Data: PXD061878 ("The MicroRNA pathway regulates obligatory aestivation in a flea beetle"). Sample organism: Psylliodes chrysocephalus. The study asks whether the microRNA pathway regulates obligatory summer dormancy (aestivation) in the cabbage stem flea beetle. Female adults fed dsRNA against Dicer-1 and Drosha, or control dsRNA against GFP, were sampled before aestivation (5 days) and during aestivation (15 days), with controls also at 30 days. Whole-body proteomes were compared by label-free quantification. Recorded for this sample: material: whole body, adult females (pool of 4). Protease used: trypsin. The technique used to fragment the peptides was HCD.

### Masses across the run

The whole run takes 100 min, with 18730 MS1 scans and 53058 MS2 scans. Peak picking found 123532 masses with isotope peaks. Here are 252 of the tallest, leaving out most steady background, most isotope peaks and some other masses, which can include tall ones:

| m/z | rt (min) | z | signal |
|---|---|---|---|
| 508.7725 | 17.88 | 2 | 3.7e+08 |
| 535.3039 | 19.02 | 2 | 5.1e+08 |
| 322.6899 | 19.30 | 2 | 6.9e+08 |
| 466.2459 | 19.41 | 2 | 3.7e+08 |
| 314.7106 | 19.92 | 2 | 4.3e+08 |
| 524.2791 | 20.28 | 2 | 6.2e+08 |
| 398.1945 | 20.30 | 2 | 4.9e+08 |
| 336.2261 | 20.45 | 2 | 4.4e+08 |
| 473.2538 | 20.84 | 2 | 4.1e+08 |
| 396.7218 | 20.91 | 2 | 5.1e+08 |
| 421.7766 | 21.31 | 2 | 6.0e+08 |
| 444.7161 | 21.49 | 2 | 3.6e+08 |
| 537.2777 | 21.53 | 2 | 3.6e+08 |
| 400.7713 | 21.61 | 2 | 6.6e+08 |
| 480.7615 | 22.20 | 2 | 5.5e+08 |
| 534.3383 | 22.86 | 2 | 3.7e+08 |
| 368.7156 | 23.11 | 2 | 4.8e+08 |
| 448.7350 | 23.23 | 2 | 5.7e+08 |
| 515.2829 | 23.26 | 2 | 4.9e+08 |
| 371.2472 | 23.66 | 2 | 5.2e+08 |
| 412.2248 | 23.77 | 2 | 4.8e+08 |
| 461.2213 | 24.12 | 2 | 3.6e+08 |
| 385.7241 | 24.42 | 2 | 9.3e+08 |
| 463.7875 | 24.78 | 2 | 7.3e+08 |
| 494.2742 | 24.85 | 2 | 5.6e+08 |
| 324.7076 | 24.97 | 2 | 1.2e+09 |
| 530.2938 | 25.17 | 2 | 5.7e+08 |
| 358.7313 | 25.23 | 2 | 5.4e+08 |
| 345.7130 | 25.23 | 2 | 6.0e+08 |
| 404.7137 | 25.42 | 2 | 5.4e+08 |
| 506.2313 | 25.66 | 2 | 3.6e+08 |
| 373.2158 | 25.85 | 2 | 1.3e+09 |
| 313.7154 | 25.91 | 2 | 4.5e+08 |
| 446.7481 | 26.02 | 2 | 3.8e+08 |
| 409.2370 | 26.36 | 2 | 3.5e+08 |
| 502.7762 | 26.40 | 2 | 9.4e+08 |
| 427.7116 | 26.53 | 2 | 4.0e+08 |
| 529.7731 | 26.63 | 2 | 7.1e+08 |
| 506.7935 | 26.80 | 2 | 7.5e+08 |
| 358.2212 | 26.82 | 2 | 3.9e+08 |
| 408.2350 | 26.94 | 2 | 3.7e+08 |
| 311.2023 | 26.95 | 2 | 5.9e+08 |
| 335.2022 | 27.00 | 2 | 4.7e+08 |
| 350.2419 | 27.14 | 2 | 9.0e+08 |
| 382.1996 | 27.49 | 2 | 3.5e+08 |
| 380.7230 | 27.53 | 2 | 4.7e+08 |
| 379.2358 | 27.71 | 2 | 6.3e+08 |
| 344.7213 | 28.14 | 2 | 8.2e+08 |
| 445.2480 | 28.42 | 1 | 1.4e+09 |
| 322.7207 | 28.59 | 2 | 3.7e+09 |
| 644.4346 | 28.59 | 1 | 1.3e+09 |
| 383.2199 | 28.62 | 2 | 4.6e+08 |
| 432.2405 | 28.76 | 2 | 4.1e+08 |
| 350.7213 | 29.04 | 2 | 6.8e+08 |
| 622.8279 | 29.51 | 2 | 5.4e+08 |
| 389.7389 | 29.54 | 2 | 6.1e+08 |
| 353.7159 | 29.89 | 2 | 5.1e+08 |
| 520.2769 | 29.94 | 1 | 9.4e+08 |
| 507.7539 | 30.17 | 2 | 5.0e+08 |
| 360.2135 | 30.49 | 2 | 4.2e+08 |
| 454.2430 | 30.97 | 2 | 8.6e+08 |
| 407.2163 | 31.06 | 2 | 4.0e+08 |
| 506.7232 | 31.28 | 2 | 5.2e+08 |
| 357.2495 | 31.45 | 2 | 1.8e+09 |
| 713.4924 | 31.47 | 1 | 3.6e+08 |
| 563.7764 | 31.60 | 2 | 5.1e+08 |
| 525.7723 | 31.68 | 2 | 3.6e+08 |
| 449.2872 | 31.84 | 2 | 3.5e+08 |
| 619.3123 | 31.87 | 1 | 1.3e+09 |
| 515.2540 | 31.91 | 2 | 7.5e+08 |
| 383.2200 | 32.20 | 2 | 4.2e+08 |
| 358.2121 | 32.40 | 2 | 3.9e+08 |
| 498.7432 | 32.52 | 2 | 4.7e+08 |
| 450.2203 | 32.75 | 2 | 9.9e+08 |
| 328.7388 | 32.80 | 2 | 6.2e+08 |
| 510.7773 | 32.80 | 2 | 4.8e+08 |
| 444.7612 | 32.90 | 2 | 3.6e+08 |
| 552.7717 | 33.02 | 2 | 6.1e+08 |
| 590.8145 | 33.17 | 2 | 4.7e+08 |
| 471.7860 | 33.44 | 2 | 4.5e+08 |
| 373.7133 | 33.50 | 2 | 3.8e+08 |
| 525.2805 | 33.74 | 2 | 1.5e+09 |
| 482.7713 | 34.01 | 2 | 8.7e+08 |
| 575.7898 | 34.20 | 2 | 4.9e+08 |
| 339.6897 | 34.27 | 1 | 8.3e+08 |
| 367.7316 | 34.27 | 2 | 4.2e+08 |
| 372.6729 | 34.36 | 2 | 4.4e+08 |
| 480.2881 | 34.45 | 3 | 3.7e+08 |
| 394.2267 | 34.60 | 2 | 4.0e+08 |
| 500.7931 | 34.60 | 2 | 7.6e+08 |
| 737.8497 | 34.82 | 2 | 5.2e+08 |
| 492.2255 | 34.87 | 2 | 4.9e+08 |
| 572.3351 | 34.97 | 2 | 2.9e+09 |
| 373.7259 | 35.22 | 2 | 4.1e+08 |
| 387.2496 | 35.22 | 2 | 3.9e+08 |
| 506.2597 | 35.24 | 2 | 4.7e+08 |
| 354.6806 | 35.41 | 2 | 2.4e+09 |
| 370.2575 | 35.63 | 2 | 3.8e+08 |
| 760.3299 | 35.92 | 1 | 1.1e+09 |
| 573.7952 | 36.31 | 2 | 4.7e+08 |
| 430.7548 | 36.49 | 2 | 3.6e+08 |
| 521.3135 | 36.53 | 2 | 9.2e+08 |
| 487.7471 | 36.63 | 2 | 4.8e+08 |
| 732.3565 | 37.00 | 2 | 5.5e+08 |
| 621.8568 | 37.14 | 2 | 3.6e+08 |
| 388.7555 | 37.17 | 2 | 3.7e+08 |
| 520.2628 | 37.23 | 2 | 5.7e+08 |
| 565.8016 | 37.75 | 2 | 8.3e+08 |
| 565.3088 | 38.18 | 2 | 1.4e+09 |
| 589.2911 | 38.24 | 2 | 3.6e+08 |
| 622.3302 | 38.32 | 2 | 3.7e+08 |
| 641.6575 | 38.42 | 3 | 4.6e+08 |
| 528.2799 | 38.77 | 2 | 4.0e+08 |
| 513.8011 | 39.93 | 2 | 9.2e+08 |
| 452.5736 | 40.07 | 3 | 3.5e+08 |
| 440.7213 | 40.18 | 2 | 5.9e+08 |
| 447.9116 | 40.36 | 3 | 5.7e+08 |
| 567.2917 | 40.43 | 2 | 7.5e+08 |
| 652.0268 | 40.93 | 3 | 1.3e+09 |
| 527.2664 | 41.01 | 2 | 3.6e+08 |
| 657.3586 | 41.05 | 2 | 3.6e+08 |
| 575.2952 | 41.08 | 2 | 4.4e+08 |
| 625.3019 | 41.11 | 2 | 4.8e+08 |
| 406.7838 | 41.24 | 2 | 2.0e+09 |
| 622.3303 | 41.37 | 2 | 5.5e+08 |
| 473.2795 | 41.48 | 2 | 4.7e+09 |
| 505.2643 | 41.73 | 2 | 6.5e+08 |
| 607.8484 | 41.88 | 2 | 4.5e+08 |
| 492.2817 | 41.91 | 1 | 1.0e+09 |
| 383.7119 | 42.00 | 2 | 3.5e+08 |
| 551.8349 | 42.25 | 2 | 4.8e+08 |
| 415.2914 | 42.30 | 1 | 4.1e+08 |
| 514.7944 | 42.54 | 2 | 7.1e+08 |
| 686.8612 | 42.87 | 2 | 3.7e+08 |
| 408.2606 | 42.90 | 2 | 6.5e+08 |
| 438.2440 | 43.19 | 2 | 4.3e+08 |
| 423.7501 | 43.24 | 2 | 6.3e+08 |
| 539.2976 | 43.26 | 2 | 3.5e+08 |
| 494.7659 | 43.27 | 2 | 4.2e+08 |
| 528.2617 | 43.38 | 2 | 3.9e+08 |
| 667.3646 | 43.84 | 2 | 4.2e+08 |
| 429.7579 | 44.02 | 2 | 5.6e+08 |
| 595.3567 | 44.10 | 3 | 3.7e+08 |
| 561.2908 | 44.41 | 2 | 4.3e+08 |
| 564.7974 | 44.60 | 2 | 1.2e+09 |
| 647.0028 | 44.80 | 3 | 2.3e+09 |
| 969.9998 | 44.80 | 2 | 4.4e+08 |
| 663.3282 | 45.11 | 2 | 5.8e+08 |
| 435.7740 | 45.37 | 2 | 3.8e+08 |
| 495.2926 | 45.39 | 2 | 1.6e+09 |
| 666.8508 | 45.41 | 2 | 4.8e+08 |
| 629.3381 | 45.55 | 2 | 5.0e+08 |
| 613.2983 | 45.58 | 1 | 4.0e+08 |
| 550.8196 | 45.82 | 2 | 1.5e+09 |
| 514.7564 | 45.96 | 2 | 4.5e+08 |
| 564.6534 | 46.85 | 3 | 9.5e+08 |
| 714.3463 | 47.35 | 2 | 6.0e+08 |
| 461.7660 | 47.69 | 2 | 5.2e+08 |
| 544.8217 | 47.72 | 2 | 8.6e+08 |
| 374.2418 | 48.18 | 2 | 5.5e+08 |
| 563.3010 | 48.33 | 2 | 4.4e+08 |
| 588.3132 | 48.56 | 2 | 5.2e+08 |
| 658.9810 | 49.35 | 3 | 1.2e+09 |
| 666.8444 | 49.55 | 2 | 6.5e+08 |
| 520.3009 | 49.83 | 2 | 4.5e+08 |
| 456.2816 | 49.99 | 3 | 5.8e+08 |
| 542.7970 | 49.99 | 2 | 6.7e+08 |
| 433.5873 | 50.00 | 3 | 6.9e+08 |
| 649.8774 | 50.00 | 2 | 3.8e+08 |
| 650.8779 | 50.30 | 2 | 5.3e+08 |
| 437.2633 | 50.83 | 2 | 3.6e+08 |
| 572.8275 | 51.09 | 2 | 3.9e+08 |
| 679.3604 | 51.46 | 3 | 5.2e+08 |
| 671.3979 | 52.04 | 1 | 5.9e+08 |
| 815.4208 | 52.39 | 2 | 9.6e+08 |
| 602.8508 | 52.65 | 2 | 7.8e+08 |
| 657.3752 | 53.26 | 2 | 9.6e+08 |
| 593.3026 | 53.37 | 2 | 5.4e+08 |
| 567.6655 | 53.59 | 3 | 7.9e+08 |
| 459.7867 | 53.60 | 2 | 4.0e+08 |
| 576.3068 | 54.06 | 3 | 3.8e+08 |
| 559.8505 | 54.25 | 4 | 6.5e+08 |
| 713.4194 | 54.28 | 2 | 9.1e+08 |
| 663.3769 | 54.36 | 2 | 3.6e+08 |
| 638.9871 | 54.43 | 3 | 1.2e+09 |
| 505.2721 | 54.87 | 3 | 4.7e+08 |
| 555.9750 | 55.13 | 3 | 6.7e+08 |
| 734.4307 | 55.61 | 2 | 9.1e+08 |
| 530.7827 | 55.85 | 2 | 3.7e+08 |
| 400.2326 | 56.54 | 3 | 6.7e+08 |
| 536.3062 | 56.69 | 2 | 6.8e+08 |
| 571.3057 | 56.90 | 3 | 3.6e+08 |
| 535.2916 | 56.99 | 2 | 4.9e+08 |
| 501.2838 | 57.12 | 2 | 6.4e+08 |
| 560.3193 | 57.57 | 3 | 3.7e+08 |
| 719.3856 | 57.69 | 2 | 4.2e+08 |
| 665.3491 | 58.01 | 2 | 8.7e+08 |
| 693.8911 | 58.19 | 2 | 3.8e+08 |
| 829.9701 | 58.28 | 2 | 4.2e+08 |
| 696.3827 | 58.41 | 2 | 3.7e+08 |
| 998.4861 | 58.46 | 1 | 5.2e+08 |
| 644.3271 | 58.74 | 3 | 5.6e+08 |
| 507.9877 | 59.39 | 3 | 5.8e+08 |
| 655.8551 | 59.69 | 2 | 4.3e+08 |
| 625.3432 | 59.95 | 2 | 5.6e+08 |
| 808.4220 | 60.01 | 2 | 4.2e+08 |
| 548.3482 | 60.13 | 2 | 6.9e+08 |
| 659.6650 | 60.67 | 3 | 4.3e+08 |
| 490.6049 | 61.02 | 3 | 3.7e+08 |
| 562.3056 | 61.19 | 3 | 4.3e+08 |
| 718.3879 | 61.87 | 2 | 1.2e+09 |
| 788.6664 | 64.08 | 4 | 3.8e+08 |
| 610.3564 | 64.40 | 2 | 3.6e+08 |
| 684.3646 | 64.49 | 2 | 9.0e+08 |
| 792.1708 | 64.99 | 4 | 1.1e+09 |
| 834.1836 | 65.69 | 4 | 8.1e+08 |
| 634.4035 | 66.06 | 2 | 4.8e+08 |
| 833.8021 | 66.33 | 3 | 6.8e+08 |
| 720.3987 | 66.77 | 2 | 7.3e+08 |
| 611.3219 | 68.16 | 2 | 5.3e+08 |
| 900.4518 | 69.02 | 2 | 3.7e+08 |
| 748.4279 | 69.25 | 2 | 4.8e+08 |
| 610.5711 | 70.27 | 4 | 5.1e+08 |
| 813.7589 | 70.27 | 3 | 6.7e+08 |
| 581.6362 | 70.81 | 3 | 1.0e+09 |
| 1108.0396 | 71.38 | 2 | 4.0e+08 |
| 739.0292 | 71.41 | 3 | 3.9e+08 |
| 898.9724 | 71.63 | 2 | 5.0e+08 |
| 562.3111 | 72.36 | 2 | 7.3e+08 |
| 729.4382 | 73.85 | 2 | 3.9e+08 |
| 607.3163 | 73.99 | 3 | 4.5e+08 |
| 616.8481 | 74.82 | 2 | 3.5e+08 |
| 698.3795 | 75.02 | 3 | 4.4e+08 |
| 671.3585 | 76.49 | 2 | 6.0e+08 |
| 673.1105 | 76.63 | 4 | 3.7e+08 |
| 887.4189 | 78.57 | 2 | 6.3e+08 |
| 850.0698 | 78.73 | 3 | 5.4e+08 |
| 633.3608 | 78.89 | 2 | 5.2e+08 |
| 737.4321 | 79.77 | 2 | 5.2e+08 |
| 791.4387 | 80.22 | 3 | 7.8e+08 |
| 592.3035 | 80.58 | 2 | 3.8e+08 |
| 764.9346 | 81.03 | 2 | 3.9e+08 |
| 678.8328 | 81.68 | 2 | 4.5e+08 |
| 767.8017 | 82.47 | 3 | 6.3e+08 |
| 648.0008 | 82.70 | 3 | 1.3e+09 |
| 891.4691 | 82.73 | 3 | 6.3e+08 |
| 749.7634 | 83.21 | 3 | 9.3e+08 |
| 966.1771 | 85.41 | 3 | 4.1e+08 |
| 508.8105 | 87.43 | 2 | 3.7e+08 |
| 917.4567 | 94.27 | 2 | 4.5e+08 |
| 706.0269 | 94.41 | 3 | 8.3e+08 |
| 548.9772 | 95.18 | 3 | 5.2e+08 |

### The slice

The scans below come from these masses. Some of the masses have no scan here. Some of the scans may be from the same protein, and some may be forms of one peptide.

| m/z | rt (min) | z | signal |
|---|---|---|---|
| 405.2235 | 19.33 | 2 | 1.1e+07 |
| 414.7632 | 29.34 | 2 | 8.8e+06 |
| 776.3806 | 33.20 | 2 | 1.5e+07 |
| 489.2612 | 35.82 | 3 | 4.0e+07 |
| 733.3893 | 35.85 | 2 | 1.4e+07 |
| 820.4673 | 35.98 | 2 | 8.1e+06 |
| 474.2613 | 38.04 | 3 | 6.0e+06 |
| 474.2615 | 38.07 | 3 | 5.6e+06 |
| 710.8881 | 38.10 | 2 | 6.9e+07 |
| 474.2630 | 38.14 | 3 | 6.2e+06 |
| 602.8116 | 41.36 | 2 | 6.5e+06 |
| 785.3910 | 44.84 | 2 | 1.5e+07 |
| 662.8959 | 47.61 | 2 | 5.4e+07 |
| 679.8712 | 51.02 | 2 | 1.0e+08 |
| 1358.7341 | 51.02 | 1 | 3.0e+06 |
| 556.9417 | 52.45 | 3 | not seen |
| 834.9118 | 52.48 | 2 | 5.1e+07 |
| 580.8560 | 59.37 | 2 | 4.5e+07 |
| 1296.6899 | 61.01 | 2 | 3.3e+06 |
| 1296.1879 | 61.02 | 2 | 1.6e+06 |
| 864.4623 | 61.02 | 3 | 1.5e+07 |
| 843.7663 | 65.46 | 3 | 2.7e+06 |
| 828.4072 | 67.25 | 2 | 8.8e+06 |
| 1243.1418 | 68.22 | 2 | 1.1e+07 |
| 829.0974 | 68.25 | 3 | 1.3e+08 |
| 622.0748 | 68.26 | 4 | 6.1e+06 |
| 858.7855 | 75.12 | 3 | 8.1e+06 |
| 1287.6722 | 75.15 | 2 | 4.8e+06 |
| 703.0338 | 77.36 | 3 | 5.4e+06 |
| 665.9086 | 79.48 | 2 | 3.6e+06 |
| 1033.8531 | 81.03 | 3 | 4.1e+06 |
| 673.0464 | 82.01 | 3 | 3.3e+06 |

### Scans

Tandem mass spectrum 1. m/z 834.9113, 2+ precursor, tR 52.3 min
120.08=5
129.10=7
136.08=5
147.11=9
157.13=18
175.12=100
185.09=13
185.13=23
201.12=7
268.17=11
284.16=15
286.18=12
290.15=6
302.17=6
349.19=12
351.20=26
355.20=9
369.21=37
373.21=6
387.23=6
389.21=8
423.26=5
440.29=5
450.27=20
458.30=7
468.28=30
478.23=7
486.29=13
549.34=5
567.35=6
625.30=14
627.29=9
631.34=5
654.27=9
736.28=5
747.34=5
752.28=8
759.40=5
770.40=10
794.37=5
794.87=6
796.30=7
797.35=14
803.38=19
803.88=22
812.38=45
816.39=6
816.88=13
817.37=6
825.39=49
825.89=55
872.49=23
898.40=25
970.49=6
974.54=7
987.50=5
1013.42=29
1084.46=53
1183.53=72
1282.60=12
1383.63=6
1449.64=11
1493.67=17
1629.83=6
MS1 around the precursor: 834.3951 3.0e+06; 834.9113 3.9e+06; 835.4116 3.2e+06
Peak annotations: y1 147.11, y3 349.19, y4 478.23, y5 625.30, y7 797.35, y8 898.40, y9 1013.42, y10 1084.46, y11 1183.53, y12 1282.60, y13 1383.63, b2 185.13, b3 286.18, b4 387.23, b5 486.29, y1-H2O 129.10, b3-H2O 268.17, b4-H2O 369.21, b5-H2O 468.28, b6-H2O 567.35, a2 157.13, a5 458.30, int TV 201.12, int TTV-H2O 284.16, int TTV 302.17, F immonium 120.08
Top candidate: ALTTVVADTGDFEAMK, 99%

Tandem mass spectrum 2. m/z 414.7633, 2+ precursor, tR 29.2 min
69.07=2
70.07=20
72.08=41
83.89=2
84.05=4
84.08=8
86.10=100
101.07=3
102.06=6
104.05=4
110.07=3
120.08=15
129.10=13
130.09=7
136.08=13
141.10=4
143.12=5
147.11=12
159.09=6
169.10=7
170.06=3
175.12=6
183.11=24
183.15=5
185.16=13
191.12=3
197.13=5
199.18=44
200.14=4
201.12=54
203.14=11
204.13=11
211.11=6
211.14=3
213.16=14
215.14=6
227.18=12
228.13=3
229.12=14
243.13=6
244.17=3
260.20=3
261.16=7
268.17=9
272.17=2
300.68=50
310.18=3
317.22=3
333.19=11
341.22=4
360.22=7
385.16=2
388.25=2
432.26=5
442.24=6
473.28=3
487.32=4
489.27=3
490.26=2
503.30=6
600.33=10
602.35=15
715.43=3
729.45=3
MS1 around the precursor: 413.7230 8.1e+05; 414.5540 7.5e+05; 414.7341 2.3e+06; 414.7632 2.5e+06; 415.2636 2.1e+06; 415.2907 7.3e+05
Peak annotations: y1 147.11, y2 204.13, y3 261.16, y4 360.22, y5 489.27, y6 602.35, y7 715.43, b2 227.18, y1-H2O 129.10, y1-NH3 130.09, a2 199.18, V immonium 72.08, E-H2O immonium 84.05, K-NH3 immonium 84.08, L/I immonium 86.10, E immonium 102.06
Top candidate: IILEVGGK, 95%

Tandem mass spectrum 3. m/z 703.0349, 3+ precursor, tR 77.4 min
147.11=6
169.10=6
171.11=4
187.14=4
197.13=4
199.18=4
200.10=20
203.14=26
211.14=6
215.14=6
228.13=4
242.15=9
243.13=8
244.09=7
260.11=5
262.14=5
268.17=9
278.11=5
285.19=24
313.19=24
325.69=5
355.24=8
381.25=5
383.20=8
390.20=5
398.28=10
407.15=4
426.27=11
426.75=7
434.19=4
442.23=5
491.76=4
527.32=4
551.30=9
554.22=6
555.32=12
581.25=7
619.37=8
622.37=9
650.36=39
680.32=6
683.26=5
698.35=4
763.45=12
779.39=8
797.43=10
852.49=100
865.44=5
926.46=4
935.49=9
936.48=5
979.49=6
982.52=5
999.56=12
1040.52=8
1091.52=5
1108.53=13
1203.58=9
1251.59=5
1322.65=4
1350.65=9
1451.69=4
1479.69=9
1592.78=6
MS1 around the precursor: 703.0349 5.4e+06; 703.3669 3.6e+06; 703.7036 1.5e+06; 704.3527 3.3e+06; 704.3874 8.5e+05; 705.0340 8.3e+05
Peak annotations: y2 203.14, y8 852.49, y8²⁺ 426.75, y9 999.56, b3 200.10, b4 313.19, b5 426.27, b6 555.32, b8 865.44, b9 979.49, b10 1108.53, y4-H2O 355.24, y9-NH3²⁺ 491.76, a4 285.19, a5 398.28, a6 527.32, int PA 169.10, int GL 171.11, int LE-CO 215.14, int AGL 242.15, int LE 243.13, int NE 244.09, int PAV 268.17, int YN 278.11, int PAVI 381.25, int PER 383.20, int LEF 390.20, int YNE 407.15, int EFYN 554.22, int PERPAV 650.36
Top candidate: AAGLLEFYNEFPERPAVIA, 99%

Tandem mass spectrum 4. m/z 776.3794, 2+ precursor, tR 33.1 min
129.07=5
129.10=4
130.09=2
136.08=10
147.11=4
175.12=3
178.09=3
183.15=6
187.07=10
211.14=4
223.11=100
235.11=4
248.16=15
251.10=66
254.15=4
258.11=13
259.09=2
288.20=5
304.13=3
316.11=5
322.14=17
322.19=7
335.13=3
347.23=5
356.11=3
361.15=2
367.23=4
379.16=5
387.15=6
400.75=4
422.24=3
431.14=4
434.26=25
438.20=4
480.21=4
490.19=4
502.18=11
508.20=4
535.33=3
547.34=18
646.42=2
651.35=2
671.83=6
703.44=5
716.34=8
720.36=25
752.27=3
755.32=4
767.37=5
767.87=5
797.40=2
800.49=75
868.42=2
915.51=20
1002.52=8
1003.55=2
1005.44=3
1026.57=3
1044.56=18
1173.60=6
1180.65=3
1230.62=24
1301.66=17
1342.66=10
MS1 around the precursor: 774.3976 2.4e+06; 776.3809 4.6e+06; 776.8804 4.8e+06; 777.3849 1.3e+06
Peak annotations: nothing assigned
Top candidate: no reliable match

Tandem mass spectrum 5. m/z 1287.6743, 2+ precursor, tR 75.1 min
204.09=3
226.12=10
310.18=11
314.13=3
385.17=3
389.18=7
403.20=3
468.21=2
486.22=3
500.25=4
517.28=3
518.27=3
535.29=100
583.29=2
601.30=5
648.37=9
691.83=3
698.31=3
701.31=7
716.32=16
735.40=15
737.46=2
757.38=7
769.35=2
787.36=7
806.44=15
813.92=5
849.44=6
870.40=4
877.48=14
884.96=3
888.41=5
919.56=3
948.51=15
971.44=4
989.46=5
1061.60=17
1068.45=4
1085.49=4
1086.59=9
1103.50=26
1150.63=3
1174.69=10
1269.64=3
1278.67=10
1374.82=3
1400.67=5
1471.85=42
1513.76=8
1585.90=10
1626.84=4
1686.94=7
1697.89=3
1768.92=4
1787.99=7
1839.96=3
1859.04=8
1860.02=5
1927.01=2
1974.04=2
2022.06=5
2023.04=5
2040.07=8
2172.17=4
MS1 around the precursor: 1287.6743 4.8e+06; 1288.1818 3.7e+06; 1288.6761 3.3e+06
Peak annotations: y2 310.18, y4 535.29, y5 648.37, y6 735.40, y7 806.44, y8 877.48, y9 948.51, y10 1061.60, y11 1174.69, y14 1471.85, y15 1585.90, y16 1686.94, y17 1787.99, y18 1859.04, y19 1974.04, y21 2172.17, y21²⁺ 1086.59, y22²⁺ 1150.63, b3 403.20, b4 500.25, b5 601.30, b6 716.32, b7 787.36, b8 888.41, b9 989.46, b10 1103.50, b13 1400.67, b14 1513.76, b14²⁺ 757.38, b15 1626.84, b15²⁺ 813.92, b16 1697.89, b16²⁺ 849.44, b17 1768.92, b17²⁺ 884.96, b18 1839.96, b20 2040.07, y4-H2O 517.28, y4-NH3 518.27, b5-H2O 583.29, b6-H2O 698.31, b7-H2O 769.35, b8-H2O 870.40, b9-H2O 971.44, b10-H2O 1085.49, b13-H2O²⁺ 691.83, b20-H2O 2022.06, b20-NH3 2023.04, precursor-H2O²⁺ 1278.67, int PQ 226.12, int PTD 314.13, int PTDA 385.17, int PQY 389.18, int PTDAT 486.22
Top candidate: (pyro)-QYKPTDATTNPSLILAAASLPQYK, 99%

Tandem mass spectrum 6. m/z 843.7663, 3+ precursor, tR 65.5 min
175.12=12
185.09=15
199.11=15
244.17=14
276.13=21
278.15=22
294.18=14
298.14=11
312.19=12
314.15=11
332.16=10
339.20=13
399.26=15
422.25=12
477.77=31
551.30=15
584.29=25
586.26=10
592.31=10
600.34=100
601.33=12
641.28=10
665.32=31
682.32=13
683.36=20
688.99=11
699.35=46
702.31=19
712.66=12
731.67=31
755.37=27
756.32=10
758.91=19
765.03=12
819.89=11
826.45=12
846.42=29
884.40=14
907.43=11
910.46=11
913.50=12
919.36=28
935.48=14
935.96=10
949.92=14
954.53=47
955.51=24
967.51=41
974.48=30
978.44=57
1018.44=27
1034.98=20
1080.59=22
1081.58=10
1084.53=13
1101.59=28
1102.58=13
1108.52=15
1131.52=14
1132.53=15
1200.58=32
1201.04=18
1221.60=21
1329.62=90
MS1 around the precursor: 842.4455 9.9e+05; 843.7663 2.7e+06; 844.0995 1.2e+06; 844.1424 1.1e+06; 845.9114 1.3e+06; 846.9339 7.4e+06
Peak annotations: y3²⁺ 199.11, y5 641.28, y8 1018.44, y9 1131.52, y11 1329.62, y11²⁺ 665.32, b9 954.53, b9²⁺ 477.77, b10 1101.59, b10²⁺ 551.30, int PTI-H2O 294.18, int PTI 312.19, y9 isotope 1132.53
Top candidate: TSALKPDLQFVPTIVYDDEYSK, 90%

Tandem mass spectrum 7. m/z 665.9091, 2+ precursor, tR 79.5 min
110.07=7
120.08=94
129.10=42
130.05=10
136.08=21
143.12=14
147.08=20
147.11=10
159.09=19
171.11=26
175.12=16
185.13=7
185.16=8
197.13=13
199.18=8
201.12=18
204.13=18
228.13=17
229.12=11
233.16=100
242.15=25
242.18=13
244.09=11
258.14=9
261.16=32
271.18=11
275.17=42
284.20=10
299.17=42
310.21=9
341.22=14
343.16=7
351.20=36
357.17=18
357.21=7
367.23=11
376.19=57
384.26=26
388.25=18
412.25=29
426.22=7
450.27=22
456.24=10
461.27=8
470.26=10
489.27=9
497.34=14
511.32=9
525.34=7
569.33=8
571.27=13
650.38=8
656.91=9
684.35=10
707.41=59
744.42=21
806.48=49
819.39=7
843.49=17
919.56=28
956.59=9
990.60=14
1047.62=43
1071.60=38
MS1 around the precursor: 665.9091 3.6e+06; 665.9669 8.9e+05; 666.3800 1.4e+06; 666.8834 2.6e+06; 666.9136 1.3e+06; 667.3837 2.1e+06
Peak annotations: y1 147.11, y2 204.13, y3 351.20, y4 450.27, y6 650.38, y7 707.41, y8 806.48, y9 919.56, y10 990.60, y11 1047.62, b2 171.11, b3 284.20, b4 341.22, b5 412.25, b6 525.34, y1-H2O 129.10, a2 143.12, a5 384.26, a6 497.34, precursor-H2O²⁺ 656.91, int GIG 228.13, int IGA 242.15, int GSI 258.14, int GIGA 299.17, int LVGS 357.21, F immonium 120.08
Top candidate: LGIGALVGSIVFGK, 99%

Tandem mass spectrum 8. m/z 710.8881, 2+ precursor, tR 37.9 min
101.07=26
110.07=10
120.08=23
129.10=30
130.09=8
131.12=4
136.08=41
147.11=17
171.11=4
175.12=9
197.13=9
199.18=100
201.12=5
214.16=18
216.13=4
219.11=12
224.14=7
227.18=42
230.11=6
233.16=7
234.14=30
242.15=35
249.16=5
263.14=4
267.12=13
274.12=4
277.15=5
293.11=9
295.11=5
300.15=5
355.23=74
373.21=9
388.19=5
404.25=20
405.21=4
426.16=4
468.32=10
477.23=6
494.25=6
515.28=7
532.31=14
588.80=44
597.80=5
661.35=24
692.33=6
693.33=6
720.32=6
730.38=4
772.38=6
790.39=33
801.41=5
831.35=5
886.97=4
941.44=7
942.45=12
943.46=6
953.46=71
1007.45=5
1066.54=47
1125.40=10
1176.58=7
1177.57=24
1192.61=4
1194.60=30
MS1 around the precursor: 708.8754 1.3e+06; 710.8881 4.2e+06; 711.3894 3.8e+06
Peak annotations: y1 147.11, y2 234.14, y4 404.25, y5 532.31, y6 661.35, y7 790.39, y8 953.46, y8²⁺ 477.23, y9 1066.54, y10 1194.60, y10²⁺ 597.80, b2 227.18, b3 355.23, b4 468.32, y1-H2O 129.10, y1-NH3 130.09, y2-H2O 216.13, y5-NH3 515.28, y7-H2O 772.38, y10-H2O 1176.58, y10-NH3 1177.57, y10-H2O²⁺ 588.80, a2 199.18, int GI 171.11, int IS 201.12, int IQ-CO 214.16, int IQ 242.15, int LY-CO 249.16, int LY 277.15, int YE 293.11, Q immonium 101.07, Y immonium 136.08
Top candidate: IIQLYEEQGISK, 99%

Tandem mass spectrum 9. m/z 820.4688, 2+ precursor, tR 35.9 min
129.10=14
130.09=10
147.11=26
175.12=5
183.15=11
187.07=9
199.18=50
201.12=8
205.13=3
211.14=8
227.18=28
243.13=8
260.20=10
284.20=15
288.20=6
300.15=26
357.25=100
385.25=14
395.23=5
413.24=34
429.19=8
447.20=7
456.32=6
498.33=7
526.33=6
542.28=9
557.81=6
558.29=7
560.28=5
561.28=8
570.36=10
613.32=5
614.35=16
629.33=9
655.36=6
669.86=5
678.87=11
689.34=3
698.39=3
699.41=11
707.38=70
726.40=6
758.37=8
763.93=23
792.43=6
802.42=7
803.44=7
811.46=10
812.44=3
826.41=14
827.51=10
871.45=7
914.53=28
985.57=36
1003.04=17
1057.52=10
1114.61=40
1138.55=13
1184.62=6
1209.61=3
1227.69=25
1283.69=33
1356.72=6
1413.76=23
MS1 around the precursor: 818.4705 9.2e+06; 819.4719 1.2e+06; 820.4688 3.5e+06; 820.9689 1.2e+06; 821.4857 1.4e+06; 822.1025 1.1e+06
Peak annotations: y1 147.11, y2 260.20, y3 357.25, y4 456.32, y5 570.36, y6 699.41, y8 914.53, y9 985.57, y10 1114.61, y10²⁺ 557.81, y11 1227.69, y11²⁺ 614.35, y12 1356.72, y12²⁺ 678.87, y13 1413.76, y13²⁺ 707.38, y14²⁺ 763.93, b2 227.18, b3 284.20, b4 413.24, b5 526.33, b6 655.36, b7 726.40, b11 1184.62, b12 1283.69, y1-H2O 129.10, y1-NH3 130.09, b4-H2O 395.23, a2 199.18, a4 385.25, a5 498.33, precursor-H2O²⁺ 811.46, int PI-CO 183.15, int GE 187.07, int PI 211.14, int EL 243.13, int LGE 300.15
Top candidate: LLGELEASKENVPIK, 99%

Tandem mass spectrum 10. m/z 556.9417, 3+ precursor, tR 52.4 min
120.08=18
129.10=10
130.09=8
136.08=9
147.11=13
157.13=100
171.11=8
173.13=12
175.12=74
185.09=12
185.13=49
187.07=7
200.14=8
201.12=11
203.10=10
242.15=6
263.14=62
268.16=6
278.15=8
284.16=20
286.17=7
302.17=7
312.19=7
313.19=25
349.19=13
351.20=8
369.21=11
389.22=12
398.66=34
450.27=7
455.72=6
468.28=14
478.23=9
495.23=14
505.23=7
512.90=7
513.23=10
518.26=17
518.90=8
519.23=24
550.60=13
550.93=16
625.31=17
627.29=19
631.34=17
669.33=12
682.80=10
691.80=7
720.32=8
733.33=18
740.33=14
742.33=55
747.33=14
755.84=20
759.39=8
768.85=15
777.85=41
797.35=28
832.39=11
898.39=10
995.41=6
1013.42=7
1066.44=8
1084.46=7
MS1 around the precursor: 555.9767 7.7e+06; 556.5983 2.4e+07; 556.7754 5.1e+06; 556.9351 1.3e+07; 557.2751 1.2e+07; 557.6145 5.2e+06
Same neutral mass as scan 1, at another charge and at about the same time. The peaks in common include scan 1's y1, y3, y4, y5, y7, y8, y9 and y10.
Peak annotations: y1 147.11, y2 278.15, y3 349.19, y4 478.23, y5 625.31, y6 740.33, y7 797.35, y8 898.39, y9 1013.42, y10 1084.46, b2 185.13, b3 286.17, y1-H2O 129.10, y1-NH3 130.09, y9-H2O 995.41, y10-H2O 1066.44, b3-H2O 268.16, b4-H2O 369.21, b5-H2O 468.28, a2 157.13, int TTV-H2O 284.16, int TTV 302.17, F immonium 120.08
Top candidate: ALTTVVADTGDFEAMK, 99%

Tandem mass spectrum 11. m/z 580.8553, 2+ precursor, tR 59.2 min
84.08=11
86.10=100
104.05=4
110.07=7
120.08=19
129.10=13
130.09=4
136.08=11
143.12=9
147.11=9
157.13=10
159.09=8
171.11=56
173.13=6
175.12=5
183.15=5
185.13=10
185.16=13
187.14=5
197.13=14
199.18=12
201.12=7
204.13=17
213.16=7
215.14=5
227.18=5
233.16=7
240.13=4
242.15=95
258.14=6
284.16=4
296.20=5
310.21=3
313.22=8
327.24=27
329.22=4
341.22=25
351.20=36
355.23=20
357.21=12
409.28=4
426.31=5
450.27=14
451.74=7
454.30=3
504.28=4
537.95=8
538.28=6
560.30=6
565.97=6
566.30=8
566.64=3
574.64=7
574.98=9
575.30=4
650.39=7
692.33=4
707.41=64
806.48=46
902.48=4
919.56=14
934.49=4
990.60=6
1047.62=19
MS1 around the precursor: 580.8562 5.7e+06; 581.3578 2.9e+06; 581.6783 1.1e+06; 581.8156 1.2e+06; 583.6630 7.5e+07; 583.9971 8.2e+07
Relative to scan 7, this peptide measures about 170.11 Da lighter. Shared peaks include that scan's y3, y4, y6, y7, y8, y9, y10 and y11. Moved by the same mass: scan 7's b5 to 242.15 (b3 here), b6 to 355.23 (b4 here).
Peak annotations: y1 147.11, y2 204.13, y3 351.20, y4 450.27, y6 650.39, y7 707.41, y8 806.48, y9 919.56, y10 990.60, y11 1047.62, b2 171.11, b3 242.15, b4 355.23, b5 454.30, y1-H2O 129.10, y1-NH3 130.09, a2 143.12, a4 327.24, a5 426.31, int AL-CO 157.13, int SI-CO 173.13, int AL 185.13, int LV-CO 185.16, int SI 201.12, int LV 213.16, int GSI-H2O 240.13, int GSI 258.14, int GALV 341.22, int LVGS 357.21, K-NH3 immonium 84.08, L/I immonium 86.10, F immonium 120.08
Top candidate: IGALVGSIVFGK, 99%

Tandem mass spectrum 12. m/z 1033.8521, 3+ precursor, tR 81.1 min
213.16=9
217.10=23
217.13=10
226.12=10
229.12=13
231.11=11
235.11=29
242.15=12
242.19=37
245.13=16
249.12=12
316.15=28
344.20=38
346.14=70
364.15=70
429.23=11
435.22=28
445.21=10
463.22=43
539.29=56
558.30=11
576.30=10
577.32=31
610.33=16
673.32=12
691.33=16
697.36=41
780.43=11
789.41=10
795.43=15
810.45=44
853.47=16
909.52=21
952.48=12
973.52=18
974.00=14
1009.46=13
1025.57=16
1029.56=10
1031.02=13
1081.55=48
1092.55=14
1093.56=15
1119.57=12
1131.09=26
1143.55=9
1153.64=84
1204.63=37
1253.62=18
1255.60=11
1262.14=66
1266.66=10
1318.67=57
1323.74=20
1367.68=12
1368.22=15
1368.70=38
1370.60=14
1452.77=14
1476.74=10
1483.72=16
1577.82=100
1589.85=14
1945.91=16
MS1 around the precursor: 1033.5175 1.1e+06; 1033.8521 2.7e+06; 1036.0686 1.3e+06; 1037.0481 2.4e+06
Peak annotations: y5 539.29, y6 610.33, y7 697.36, y8 810.45, y9 909.52, y11 1153.64, y11²⁺ 577.32, y13 1323.74, y14 1452.77, y15 1589.85, y15²⁺ 795.43, y18²⁺ 973.52, y19²⁺ 1031.02, y20²⁺ 1081.55, y21²⁺ 1131.09, y22²⁺ 1204.63, y23²⁺ 1262.14, y24²⁺ 1318.67, y25²⁺ 1368.22, b2 235.11, b3 364.15, b4 463.22, b5 576.30, b6 691.33, b17 1945.91, b27²⁺ 1476.74, y23-NH3²⁺ 1253.62, b2-H2O 217.10, b3-H2O 346.14, b4-H2O 445.21, b5-H2O 558.30, b6-H2O 673.32, a4 435.22, int VL 213.16, int PF-CO 217.13, int EV 229.12, int PF 245.13, int SEV 316.15, int PFV 344.20, int SEVL 429.23
Top candidate: FSEVLDFVTDNLEHEGLPFVLSAPTGHK selected as M+1, 99%

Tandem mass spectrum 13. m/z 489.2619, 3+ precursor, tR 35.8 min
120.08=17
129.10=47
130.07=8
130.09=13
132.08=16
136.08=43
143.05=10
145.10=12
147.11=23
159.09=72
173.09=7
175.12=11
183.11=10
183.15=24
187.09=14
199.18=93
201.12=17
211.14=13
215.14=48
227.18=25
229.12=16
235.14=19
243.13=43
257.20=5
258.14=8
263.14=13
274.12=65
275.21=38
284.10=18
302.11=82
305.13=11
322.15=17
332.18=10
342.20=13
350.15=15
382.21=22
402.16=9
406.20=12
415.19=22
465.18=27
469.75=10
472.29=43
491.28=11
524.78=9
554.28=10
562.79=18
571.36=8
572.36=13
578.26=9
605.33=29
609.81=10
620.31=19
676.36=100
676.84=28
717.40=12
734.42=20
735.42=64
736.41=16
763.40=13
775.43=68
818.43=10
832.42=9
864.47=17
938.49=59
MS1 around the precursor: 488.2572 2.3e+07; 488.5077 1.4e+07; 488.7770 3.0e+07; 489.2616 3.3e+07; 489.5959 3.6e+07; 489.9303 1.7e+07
Peak annotations: y1 147.11, y2 275.21, y4 491.28, y5 605.33, y6 676.36, y7 775.43, y8 938.49, y8²⁺ 469.75, y9²⁺ 562.79, y10²⁺ 620.31, y11²⁺ 676.84, b2 227.18, b3 342.20, y1-H2O 129.10, y1-NH3 130.09, y2-H2O 257.20, y9-NH3²⁺ 554.28, a2 199.18, int LD-CO 201.12, int LD 229.12, int YV-CO 235.14, int YV 263.14, int DW-CO 274.12, int DW 302.11, int WY-CO 322.15, int WY 350.15, int ANTD 402.16, int LDW 415.19, int DWY 465.18, int LDWY 578.26, Y immonium 136.08, W immonium 159.09
Top candidate: ILDWYVANTDKK, 99%

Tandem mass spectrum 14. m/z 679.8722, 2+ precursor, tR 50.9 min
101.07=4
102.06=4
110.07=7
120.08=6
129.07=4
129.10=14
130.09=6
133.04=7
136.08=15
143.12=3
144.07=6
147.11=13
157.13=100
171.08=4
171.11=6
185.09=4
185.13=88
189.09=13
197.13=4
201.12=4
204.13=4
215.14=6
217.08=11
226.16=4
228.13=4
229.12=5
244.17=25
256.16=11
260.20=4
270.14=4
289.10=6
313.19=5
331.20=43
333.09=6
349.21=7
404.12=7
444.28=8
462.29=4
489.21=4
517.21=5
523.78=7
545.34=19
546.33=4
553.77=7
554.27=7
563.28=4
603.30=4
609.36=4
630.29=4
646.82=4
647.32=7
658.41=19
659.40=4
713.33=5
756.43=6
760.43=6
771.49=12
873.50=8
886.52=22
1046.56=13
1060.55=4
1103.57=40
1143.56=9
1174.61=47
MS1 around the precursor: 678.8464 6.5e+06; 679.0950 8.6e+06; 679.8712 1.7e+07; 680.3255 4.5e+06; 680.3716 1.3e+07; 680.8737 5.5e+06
Peak annotations: y1 147.11, y2 244.17, y3 331.20, y4 444.28, y6 658.41, y7 771.49, y8 886.52, y9 1046.56, y9²⁺ 523.78, y10 1103.57, y11 1174.61, b2 185.13, b3 256.16, b4 313.19, y1-H2O 129.10, y1-NH3 130.09, y2-H2O 226.16, a2 157.13, int AG-CO 101.07, int AG 129.07, int SP 185.09, int LT-H2O 197.13, int IS 201.12, int LT 215.14, int DL 229.12, int AGC(cam) 289.10, int GC(cam)D 333.09, int AGC(cam)D 404.12, C(cam) immonium 133.04
Top candidate: ALAGC(cam)DLLTISPK, 99%

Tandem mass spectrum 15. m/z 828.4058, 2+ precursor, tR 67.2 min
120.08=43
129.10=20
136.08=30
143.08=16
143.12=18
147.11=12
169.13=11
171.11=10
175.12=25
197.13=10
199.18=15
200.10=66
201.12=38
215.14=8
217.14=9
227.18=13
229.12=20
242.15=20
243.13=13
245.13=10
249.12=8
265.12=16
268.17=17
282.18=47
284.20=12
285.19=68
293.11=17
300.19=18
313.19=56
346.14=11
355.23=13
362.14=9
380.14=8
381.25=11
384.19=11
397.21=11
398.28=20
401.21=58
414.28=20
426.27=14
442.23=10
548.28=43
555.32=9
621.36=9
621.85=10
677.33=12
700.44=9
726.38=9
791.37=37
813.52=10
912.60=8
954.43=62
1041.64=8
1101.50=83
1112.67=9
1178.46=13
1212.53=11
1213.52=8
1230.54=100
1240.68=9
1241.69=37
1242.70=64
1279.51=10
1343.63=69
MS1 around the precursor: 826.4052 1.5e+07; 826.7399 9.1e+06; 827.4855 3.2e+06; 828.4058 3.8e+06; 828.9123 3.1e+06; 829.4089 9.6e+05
Compared with scan 3, the neutral mass is about 451.29 Da lighter. The peaks in common include that scan's b3, b4, b5 and b6. Shifted by that mass: scan 3's y8 to 401.21 (y3 here), y9 to 548.28 (y4 here).
Peak annotations: y1 175.12, y3 401.21, y4 548.28, y5 677.33, y6 791.37, y7 954.43, y8 1101.50, y9 1230.54, y10 1343.63, b2 143.08, b3 200.10, b4 313.19, b5 426.27, b6 555.32, y3-NH3 384.19, y9-H2O 1212.53, y9-NH3 1213.52, a4 285.19, a5 398.28, int GL-CO 143.12, int GL 171.11, int LL-CO 199.18, int LE-CO 215.14, int LL 227.18, int AGL 242.15, int LE 243.13, int GLL 284.20, int AGLL 355.23, F immonium 120.08, Y immonium 136.08
Top candidate: AAGLLEFYNEFPER, 99%

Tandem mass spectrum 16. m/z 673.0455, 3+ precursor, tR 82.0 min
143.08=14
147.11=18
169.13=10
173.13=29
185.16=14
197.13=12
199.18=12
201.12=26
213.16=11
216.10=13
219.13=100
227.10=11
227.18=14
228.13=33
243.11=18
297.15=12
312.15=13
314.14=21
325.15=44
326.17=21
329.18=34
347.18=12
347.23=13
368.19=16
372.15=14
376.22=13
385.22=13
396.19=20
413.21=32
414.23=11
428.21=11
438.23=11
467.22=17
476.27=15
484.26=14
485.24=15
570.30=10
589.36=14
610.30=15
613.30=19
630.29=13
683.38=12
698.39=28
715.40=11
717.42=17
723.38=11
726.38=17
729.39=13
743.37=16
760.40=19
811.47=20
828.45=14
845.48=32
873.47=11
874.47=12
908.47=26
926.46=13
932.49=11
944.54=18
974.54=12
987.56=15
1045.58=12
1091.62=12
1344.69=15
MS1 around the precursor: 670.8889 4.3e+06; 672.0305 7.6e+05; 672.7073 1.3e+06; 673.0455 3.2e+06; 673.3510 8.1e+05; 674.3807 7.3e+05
Peak annotations: y2 219.13, b2 143.08, b4 314.14, b5 413.21, b6 484.26, b8 760.40, b13 1344.69, b14²⁺ 729.39, y2-H2O 201.12, y3-H2O 329.18, b5-NH3 396.19, b6-NH3 467.22, b7-NH3 630.29, b8-NH3 743.37, a5 385.22, int AGN 243.11, int PEV 326.17, int PEVML 570.30, int PEVMLL 683.38
Top candidate: AAGNVAYLKPEVMLLVQSL selected as M+1, 90%

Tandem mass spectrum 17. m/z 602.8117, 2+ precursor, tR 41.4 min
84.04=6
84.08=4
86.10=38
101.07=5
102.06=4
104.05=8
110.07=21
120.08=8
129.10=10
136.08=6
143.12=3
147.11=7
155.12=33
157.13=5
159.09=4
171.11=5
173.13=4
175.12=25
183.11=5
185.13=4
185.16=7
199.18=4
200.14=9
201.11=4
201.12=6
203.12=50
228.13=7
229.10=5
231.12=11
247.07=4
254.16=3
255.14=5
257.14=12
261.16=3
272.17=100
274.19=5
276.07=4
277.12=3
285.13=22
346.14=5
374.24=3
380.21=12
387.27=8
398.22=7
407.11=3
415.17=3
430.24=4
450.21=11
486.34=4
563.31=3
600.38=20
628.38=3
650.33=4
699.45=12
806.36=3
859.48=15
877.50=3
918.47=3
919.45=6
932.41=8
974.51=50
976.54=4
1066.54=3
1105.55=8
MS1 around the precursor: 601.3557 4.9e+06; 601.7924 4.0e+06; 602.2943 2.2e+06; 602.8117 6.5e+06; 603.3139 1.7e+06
Peak annotations: y1 175.12, y2 274.19, y3 387.27, y4 486.34, y5 600.38, y6 699.45, y7 859.48, y7²⁺ 430.24, y8 974.51, y9 1105.55, b2 231.12, b3 346.14, a2 203.12, int MDC(cam) 407.11, L/I immonium 86.10, M immonium 104.05
Top candidate: VMDC(cam)VNVLVR, 99%

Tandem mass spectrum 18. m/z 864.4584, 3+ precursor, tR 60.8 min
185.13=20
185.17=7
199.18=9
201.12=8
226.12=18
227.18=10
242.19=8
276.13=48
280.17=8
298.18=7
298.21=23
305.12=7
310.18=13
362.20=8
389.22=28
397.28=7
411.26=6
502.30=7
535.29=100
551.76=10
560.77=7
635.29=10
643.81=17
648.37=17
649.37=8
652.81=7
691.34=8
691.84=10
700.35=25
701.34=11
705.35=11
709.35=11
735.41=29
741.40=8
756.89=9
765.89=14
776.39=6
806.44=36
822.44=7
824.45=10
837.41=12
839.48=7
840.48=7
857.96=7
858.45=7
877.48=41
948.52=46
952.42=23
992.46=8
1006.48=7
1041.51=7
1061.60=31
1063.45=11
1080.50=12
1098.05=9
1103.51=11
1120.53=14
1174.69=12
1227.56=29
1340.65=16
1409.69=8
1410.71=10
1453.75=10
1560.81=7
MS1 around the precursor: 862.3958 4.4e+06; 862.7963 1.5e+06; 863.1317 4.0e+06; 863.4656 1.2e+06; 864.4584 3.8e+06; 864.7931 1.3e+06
Against scan 5, the neutral mass is about 17.02 Da heavier. Recurring here: that scan's y4, y5, y6, y7, y8, y9, y10 and y11. Moved by the same mass, divided by the ion's charge: scan 5's b9 to 1006.48, b10 to 1120.53, b14²⁺ to 765.89, b15²⁺ to 822.44, b16²⁺ to 857.96.
Peak annotations: y2 310.18, y4 535.29, y5 648.37, y6 735.41, y7 806.44, y8 877.48, y9 948.52, y10 1061.60, y11 1174.69, b9 1006.48, b10 1120.53, b10²⁺ 560.77, b12²⁺ 652.81, b13²⁺ 709.35, b14²⁺ 765.89, b15²⁺ 822.44, b16²⁺ 857.96, b10-NH3 1103.51, b10-H2O²⁺ 551.76, b12-H2O²⁺ 643.81, b13-H2O²⁺ 700.35, b14-H2O²⁺ 756.89, int LA 185.13, int LI-CO 199.18, int SL 201.12, int PQ 226.12, int LI 227.18, int PSL-H2O 280.17, int PSL 298.18, int ILA 298.21, int YKP 389.22, int PSLI 411.26
Top candidate: QYKPTDATTNPSLILAAASLPQYK, 99%

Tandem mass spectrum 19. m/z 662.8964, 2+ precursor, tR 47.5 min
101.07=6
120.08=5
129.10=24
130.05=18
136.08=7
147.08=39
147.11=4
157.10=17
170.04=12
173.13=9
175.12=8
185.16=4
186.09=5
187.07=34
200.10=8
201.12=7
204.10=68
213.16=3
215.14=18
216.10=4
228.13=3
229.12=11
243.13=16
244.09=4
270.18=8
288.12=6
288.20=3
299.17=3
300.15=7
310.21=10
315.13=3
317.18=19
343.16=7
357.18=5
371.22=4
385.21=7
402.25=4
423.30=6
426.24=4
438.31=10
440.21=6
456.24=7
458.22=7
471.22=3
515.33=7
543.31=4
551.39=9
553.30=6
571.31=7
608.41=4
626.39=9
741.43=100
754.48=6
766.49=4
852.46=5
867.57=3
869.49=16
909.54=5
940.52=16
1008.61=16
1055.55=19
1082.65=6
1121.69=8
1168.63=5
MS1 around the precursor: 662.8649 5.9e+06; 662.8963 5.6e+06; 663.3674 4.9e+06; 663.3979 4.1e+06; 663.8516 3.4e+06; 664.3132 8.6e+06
Peak annotations: y1 147.08, y2 204.10, y3 317.18, y6 626.39, y7 754.48, y8 867.57, y10 1082.65, b2 243.13, b3 357.18, b4 458.22, b5 571.31, b8 909.54, b9 1008.61, b10 1121.69, y1-NH3 130.05, y2-H2O 186.09, y2-NH3 187.07, y3-H2O 299.17, y3-NH3 300.15, b4-H2O 440.21, b5-H2O 553.30, a2 215.14, a5 543.31, int LV-CO 185.16, int LV 213.16, int NT 216.10, int EN 244.09, int PLV 310.21, int PLVI 423.30, int KPLV 438.31, Q immonium 101.07
Top candidate: LENTLKPLVIGQ, 99%
Further peaks fit a co-eluting peptide: GVLDAQPELNIR [z=2] - b2 157.10, y1 175.12, b3 270.18, y2 288.20, b4 385.21, y3 402.25, b5 456.24, y4 515.33, y6 741.43, y7 869.49, y8 940.52, y9 1055.55, y10 1168.63

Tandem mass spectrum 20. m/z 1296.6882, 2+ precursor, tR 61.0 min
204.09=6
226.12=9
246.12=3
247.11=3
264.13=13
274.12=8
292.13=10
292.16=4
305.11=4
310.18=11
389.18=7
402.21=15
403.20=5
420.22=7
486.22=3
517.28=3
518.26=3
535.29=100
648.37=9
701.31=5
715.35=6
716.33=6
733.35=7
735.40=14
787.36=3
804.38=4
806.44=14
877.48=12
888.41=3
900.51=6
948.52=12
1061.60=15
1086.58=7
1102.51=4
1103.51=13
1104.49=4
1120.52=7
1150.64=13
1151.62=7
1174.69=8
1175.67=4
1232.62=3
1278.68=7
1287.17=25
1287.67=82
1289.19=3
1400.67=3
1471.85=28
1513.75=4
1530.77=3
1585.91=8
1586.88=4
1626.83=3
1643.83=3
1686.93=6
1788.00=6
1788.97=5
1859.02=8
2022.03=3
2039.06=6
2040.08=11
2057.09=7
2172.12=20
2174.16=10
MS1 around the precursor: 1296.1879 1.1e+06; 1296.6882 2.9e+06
Peak annotations: y2 310.18, y4 535.29, y5 648.37, y6 735.40, y7 806.44, y8 877.48, y9 948.52, y10 1061.60, y11 1174.69, y14 1471.85, y15 1585.91, y16 1686.93, y17 1788.00, y18 1859.02, y21 2172.12, y21²⁺ 1086.58, y22²⁺ 1150.64, b2 292.13, b3 420.22, b4 517.28, b6 733.35, b7 804.38, b10 1120.52, b14 1530.77, b15 1643.83, b20 2057.09, y2-H2O 292.16, y4-NH3 518.26, b2-H2O 274.12, b3-H2O 402.21, b3-NH3 403.20, b6-H2O 715.35, b6-NH3 716.33, b7-NH3 787.36, b8-NH3 888.41, b10-H2O 1102.51, b10-NH3 1103.51, b13-NH3 1400.67, b14-NH3 1513.75, b15-NH3 1626.83, b20-H2O 2039.06, b20-NH3 2040.08, a2 264.13, precursor-H2O²⁺ 1287.17, precursor-NH3²⁺ 1287.67, int PQ 226.12, int PQY 389.18, int PTDAT 486.22
Top candidate: QYKPTDATTNPSLILAAASLPQYK selected as M+1, 99%

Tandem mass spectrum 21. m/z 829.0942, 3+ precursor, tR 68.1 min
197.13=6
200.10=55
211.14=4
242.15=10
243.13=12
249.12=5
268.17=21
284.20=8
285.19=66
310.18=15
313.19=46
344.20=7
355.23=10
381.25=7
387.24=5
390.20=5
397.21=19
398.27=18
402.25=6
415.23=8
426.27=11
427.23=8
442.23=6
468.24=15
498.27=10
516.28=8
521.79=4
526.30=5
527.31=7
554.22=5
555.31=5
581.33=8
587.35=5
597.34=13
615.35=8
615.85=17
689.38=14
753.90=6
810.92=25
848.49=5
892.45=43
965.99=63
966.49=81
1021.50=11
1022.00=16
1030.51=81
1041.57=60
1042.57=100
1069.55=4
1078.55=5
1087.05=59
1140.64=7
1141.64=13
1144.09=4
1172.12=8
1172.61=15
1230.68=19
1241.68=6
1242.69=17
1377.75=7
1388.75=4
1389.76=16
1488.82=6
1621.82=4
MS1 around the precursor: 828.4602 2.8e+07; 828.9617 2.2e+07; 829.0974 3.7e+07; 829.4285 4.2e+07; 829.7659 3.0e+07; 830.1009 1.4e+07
Against scan 3, this peptide measures about 378.18 Da heavier. Shared peaks include that scan's b3, b4, b5 and b6. Shifted by that mass, divided by the ion's charge: scan 3's y2 to 581.33 (y5 here), y8 to 1230.68 (y11 here), y8²⁺ to 615.85 (y11²⁺ here), y9 to 1377.75 (y12 here).
Peak annotations: y2 310.18, y3 397.21, y4 468.24, y5 581.33, y8 848.49, y11 1230.68, y11²⁺ 615.85, y12 1377.75, y12²⁺ 689.38, y13²⁺ 753.90, y14²⁺ 810.92, y15²⁺ 892.45, y16²⁺ 965.99, y17²⁺ 1030.51, y18²⁺ 1087.05, b3 200.10, b4 313.19, b5 426.27, b6 555.31, y17-H2O²⁺ 1021.50, y17-NH3²⁺ 1022.00, y18-NH3²⁺ 1078.55, a4 285.19, a5 398.27, int AGL 242.15, int LE 243.13, int GLL 284.20, int AGLL 355.23, int PAVI 381.25, int LEF 390.20, int EFYN 554.22, y16²⁺ isotope 966.49
Top candidate: AAGLLEFYNEFPERPAVIASYK, 99%
Further peaks fit a co-eluting peptide: APVFTVPLSNIDNLR [z=2] - b3 268.17, y3 402.25, b4 415.23, b5 516.28, b6 615.35, y9 1041.57, y10 1140.64, y11 1241.68, y12 1388.75

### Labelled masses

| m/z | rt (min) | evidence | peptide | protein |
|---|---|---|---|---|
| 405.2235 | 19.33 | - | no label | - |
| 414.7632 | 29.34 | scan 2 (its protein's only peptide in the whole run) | IILEVGGK | Large ribosomal subunit protein uL16m (A0A9P0GI06) (rests on one peptide) |
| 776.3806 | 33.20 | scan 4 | no label | - |
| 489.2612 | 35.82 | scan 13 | ILDWYVANTDKK | Transaldolase (A0A9P0CM88) |
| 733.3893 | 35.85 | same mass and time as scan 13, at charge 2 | ILDWYVANTDKK | Transaldolase (A0A9P0CM88) |
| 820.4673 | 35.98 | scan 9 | LLGELEASKENVPIK | Transaldolase (A0A9P0CM88) |
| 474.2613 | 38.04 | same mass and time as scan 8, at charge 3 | IIQLYEEQGISK | Transaldolase (A0A9P0CM88) |
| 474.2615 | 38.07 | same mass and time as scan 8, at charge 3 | IIQLYEEQGISK | Transaldolase (A0A9P0CM88) |
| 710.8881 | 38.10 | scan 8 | IIQLYEEQGISK | Transaldolase (A0A9P0CM88) |
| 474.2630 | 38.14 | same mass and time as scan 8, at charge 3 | IIQLYEEQGISK | Transaldolase (A0A9P0CM88) |
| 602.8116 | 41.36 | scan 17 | VMDC(cam)VNVLVR | UBX domain-containing protein (A0A9P0CUS4) |
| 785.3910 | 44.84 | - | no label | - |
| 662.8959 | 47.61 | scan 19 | LENTLKPLVIGQ | Transaldolase (A0A9P0CM88) |
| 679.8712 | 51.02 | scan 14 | ALAGC(cam)DLLTISPK | Transaldolase (A0A9P0CM88) |
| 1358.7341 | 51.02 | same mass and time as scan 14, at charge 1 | ALAGC(cam)DLLTISPK | Transaldolase (A0A9P0CM88) |
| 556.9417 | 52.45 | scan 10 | ALTTVVADTGDFEAMK | Transaldolase (A0A9P0CM88) |
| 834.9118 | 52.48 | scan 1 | ALTTVVADTGDFEAMK | Transaldolase (A0A9P0CM88) |
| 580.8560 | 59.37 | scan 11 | IGALVGSIVFGK | Deltamethrin resistance protein prag01 domain-containing protein (A0A9P0CMH2) |
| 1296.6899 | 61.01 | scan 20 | QYKPTDATTNPSLILAAASLPQYK selected as M+1 | Transaldolase (A0A9P0CM88) |
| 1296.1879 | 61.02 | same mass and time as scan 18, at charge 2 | QYKPTDATTNPSLILAAASLPQYK | Transaldolase (A0A9P0CM88) |
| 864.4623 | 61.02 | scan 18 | QYKPTDATTNPSLILAAASLPQYK | Transaldolase (A0A9P0CM88) |
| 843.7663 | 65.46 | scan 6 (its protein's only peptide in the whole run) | TSALKPDLQFVPTIVYDDEYSK | GILT-like protein 1 (A0A9P0GFZ3) (rests on one peptide) |
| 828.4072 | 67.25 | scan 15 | AAGLLEFYNEFPER | Deltamethrin resistance protein prag01 domain-containing protein (A0A9P0CMH2) |
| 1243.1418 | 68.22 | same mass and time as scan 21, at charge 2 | AAGLLEFYNEFPERPAVIASYK | Deltamethrin resistance protein prag01 domain-containing protein (A0A9P0CMH2) |
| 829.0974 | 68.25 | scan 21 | AAGLLEFYNEFPERPAVIASYK | Deltamethrin resistance protein prag01 domain-containing protein (A0A9P0CMH2) |
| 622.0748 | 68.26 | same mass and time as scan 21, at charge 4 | AAGLLEFYNEFPERPAVIASYK | Deltamethrin resistance protein prag01 domain-containing protein (A0A9P0CMH2) |
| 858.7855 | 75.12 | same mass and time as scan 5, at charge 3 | (pyro)-QYKPTDATTNPSLILAAASLPQYK | Transaldolase (A0A9P0CM88) |
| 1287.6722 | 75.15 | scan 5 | (pyro)-QYKPTDATTNPSLILAAASLPQYK | Transaldolase (A0A9P0CM88) |
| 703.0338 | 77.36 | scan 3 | AAGLLEFYNEFPERPAVIA | Deltamethrin resistance protein prag01 domain-containing protein (A0A9P0CMH2) |
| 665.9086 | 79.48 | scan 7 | LGIGALVGSIVFGK | Deltamethrin resistance protein prag01 domain-containing protein (A0A9P0CMH2) |
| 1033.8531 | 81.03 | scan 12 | FSEVLDFVTDNLEHEGLPFVLSAPTGHK selected as M+1 | UBX domain-containing protein (A0A9P0CUS4) |
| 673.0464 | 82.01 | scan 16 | AAGNVAYLKPEVMLLVQSL selected as M+1 | UBX domain-containing protein (A0A9P0CUS4) |

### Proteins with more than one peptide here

- Scans 1, 5, 8, 9, 10, 13, 14, 18, 19 and 20: 7 peptides of Transaldolase (PSYICH_LOCUS2941, A0A9P0CM88). These scans cover residues 20-59, 125-136, 193-204, 246-273 and 322-333 of its 333 residues.
- Scans 3, 7, 11, 15 and 21: 5 peptides of Deltamethrin resistance protein prag01 domain-containing protein (PSYICH_LOCUS4115, A0A9P0CMH2). These scans cover residues 61-96 of its 96 residues.
- Scans 12, 16 and 17: 3 peptides of UBX domain-containing protein (PSYICH_LOCUS8379, A0A9P0CUS4). These scans cover residues 174-183, 360-387 and 422-440 of its 440 residues.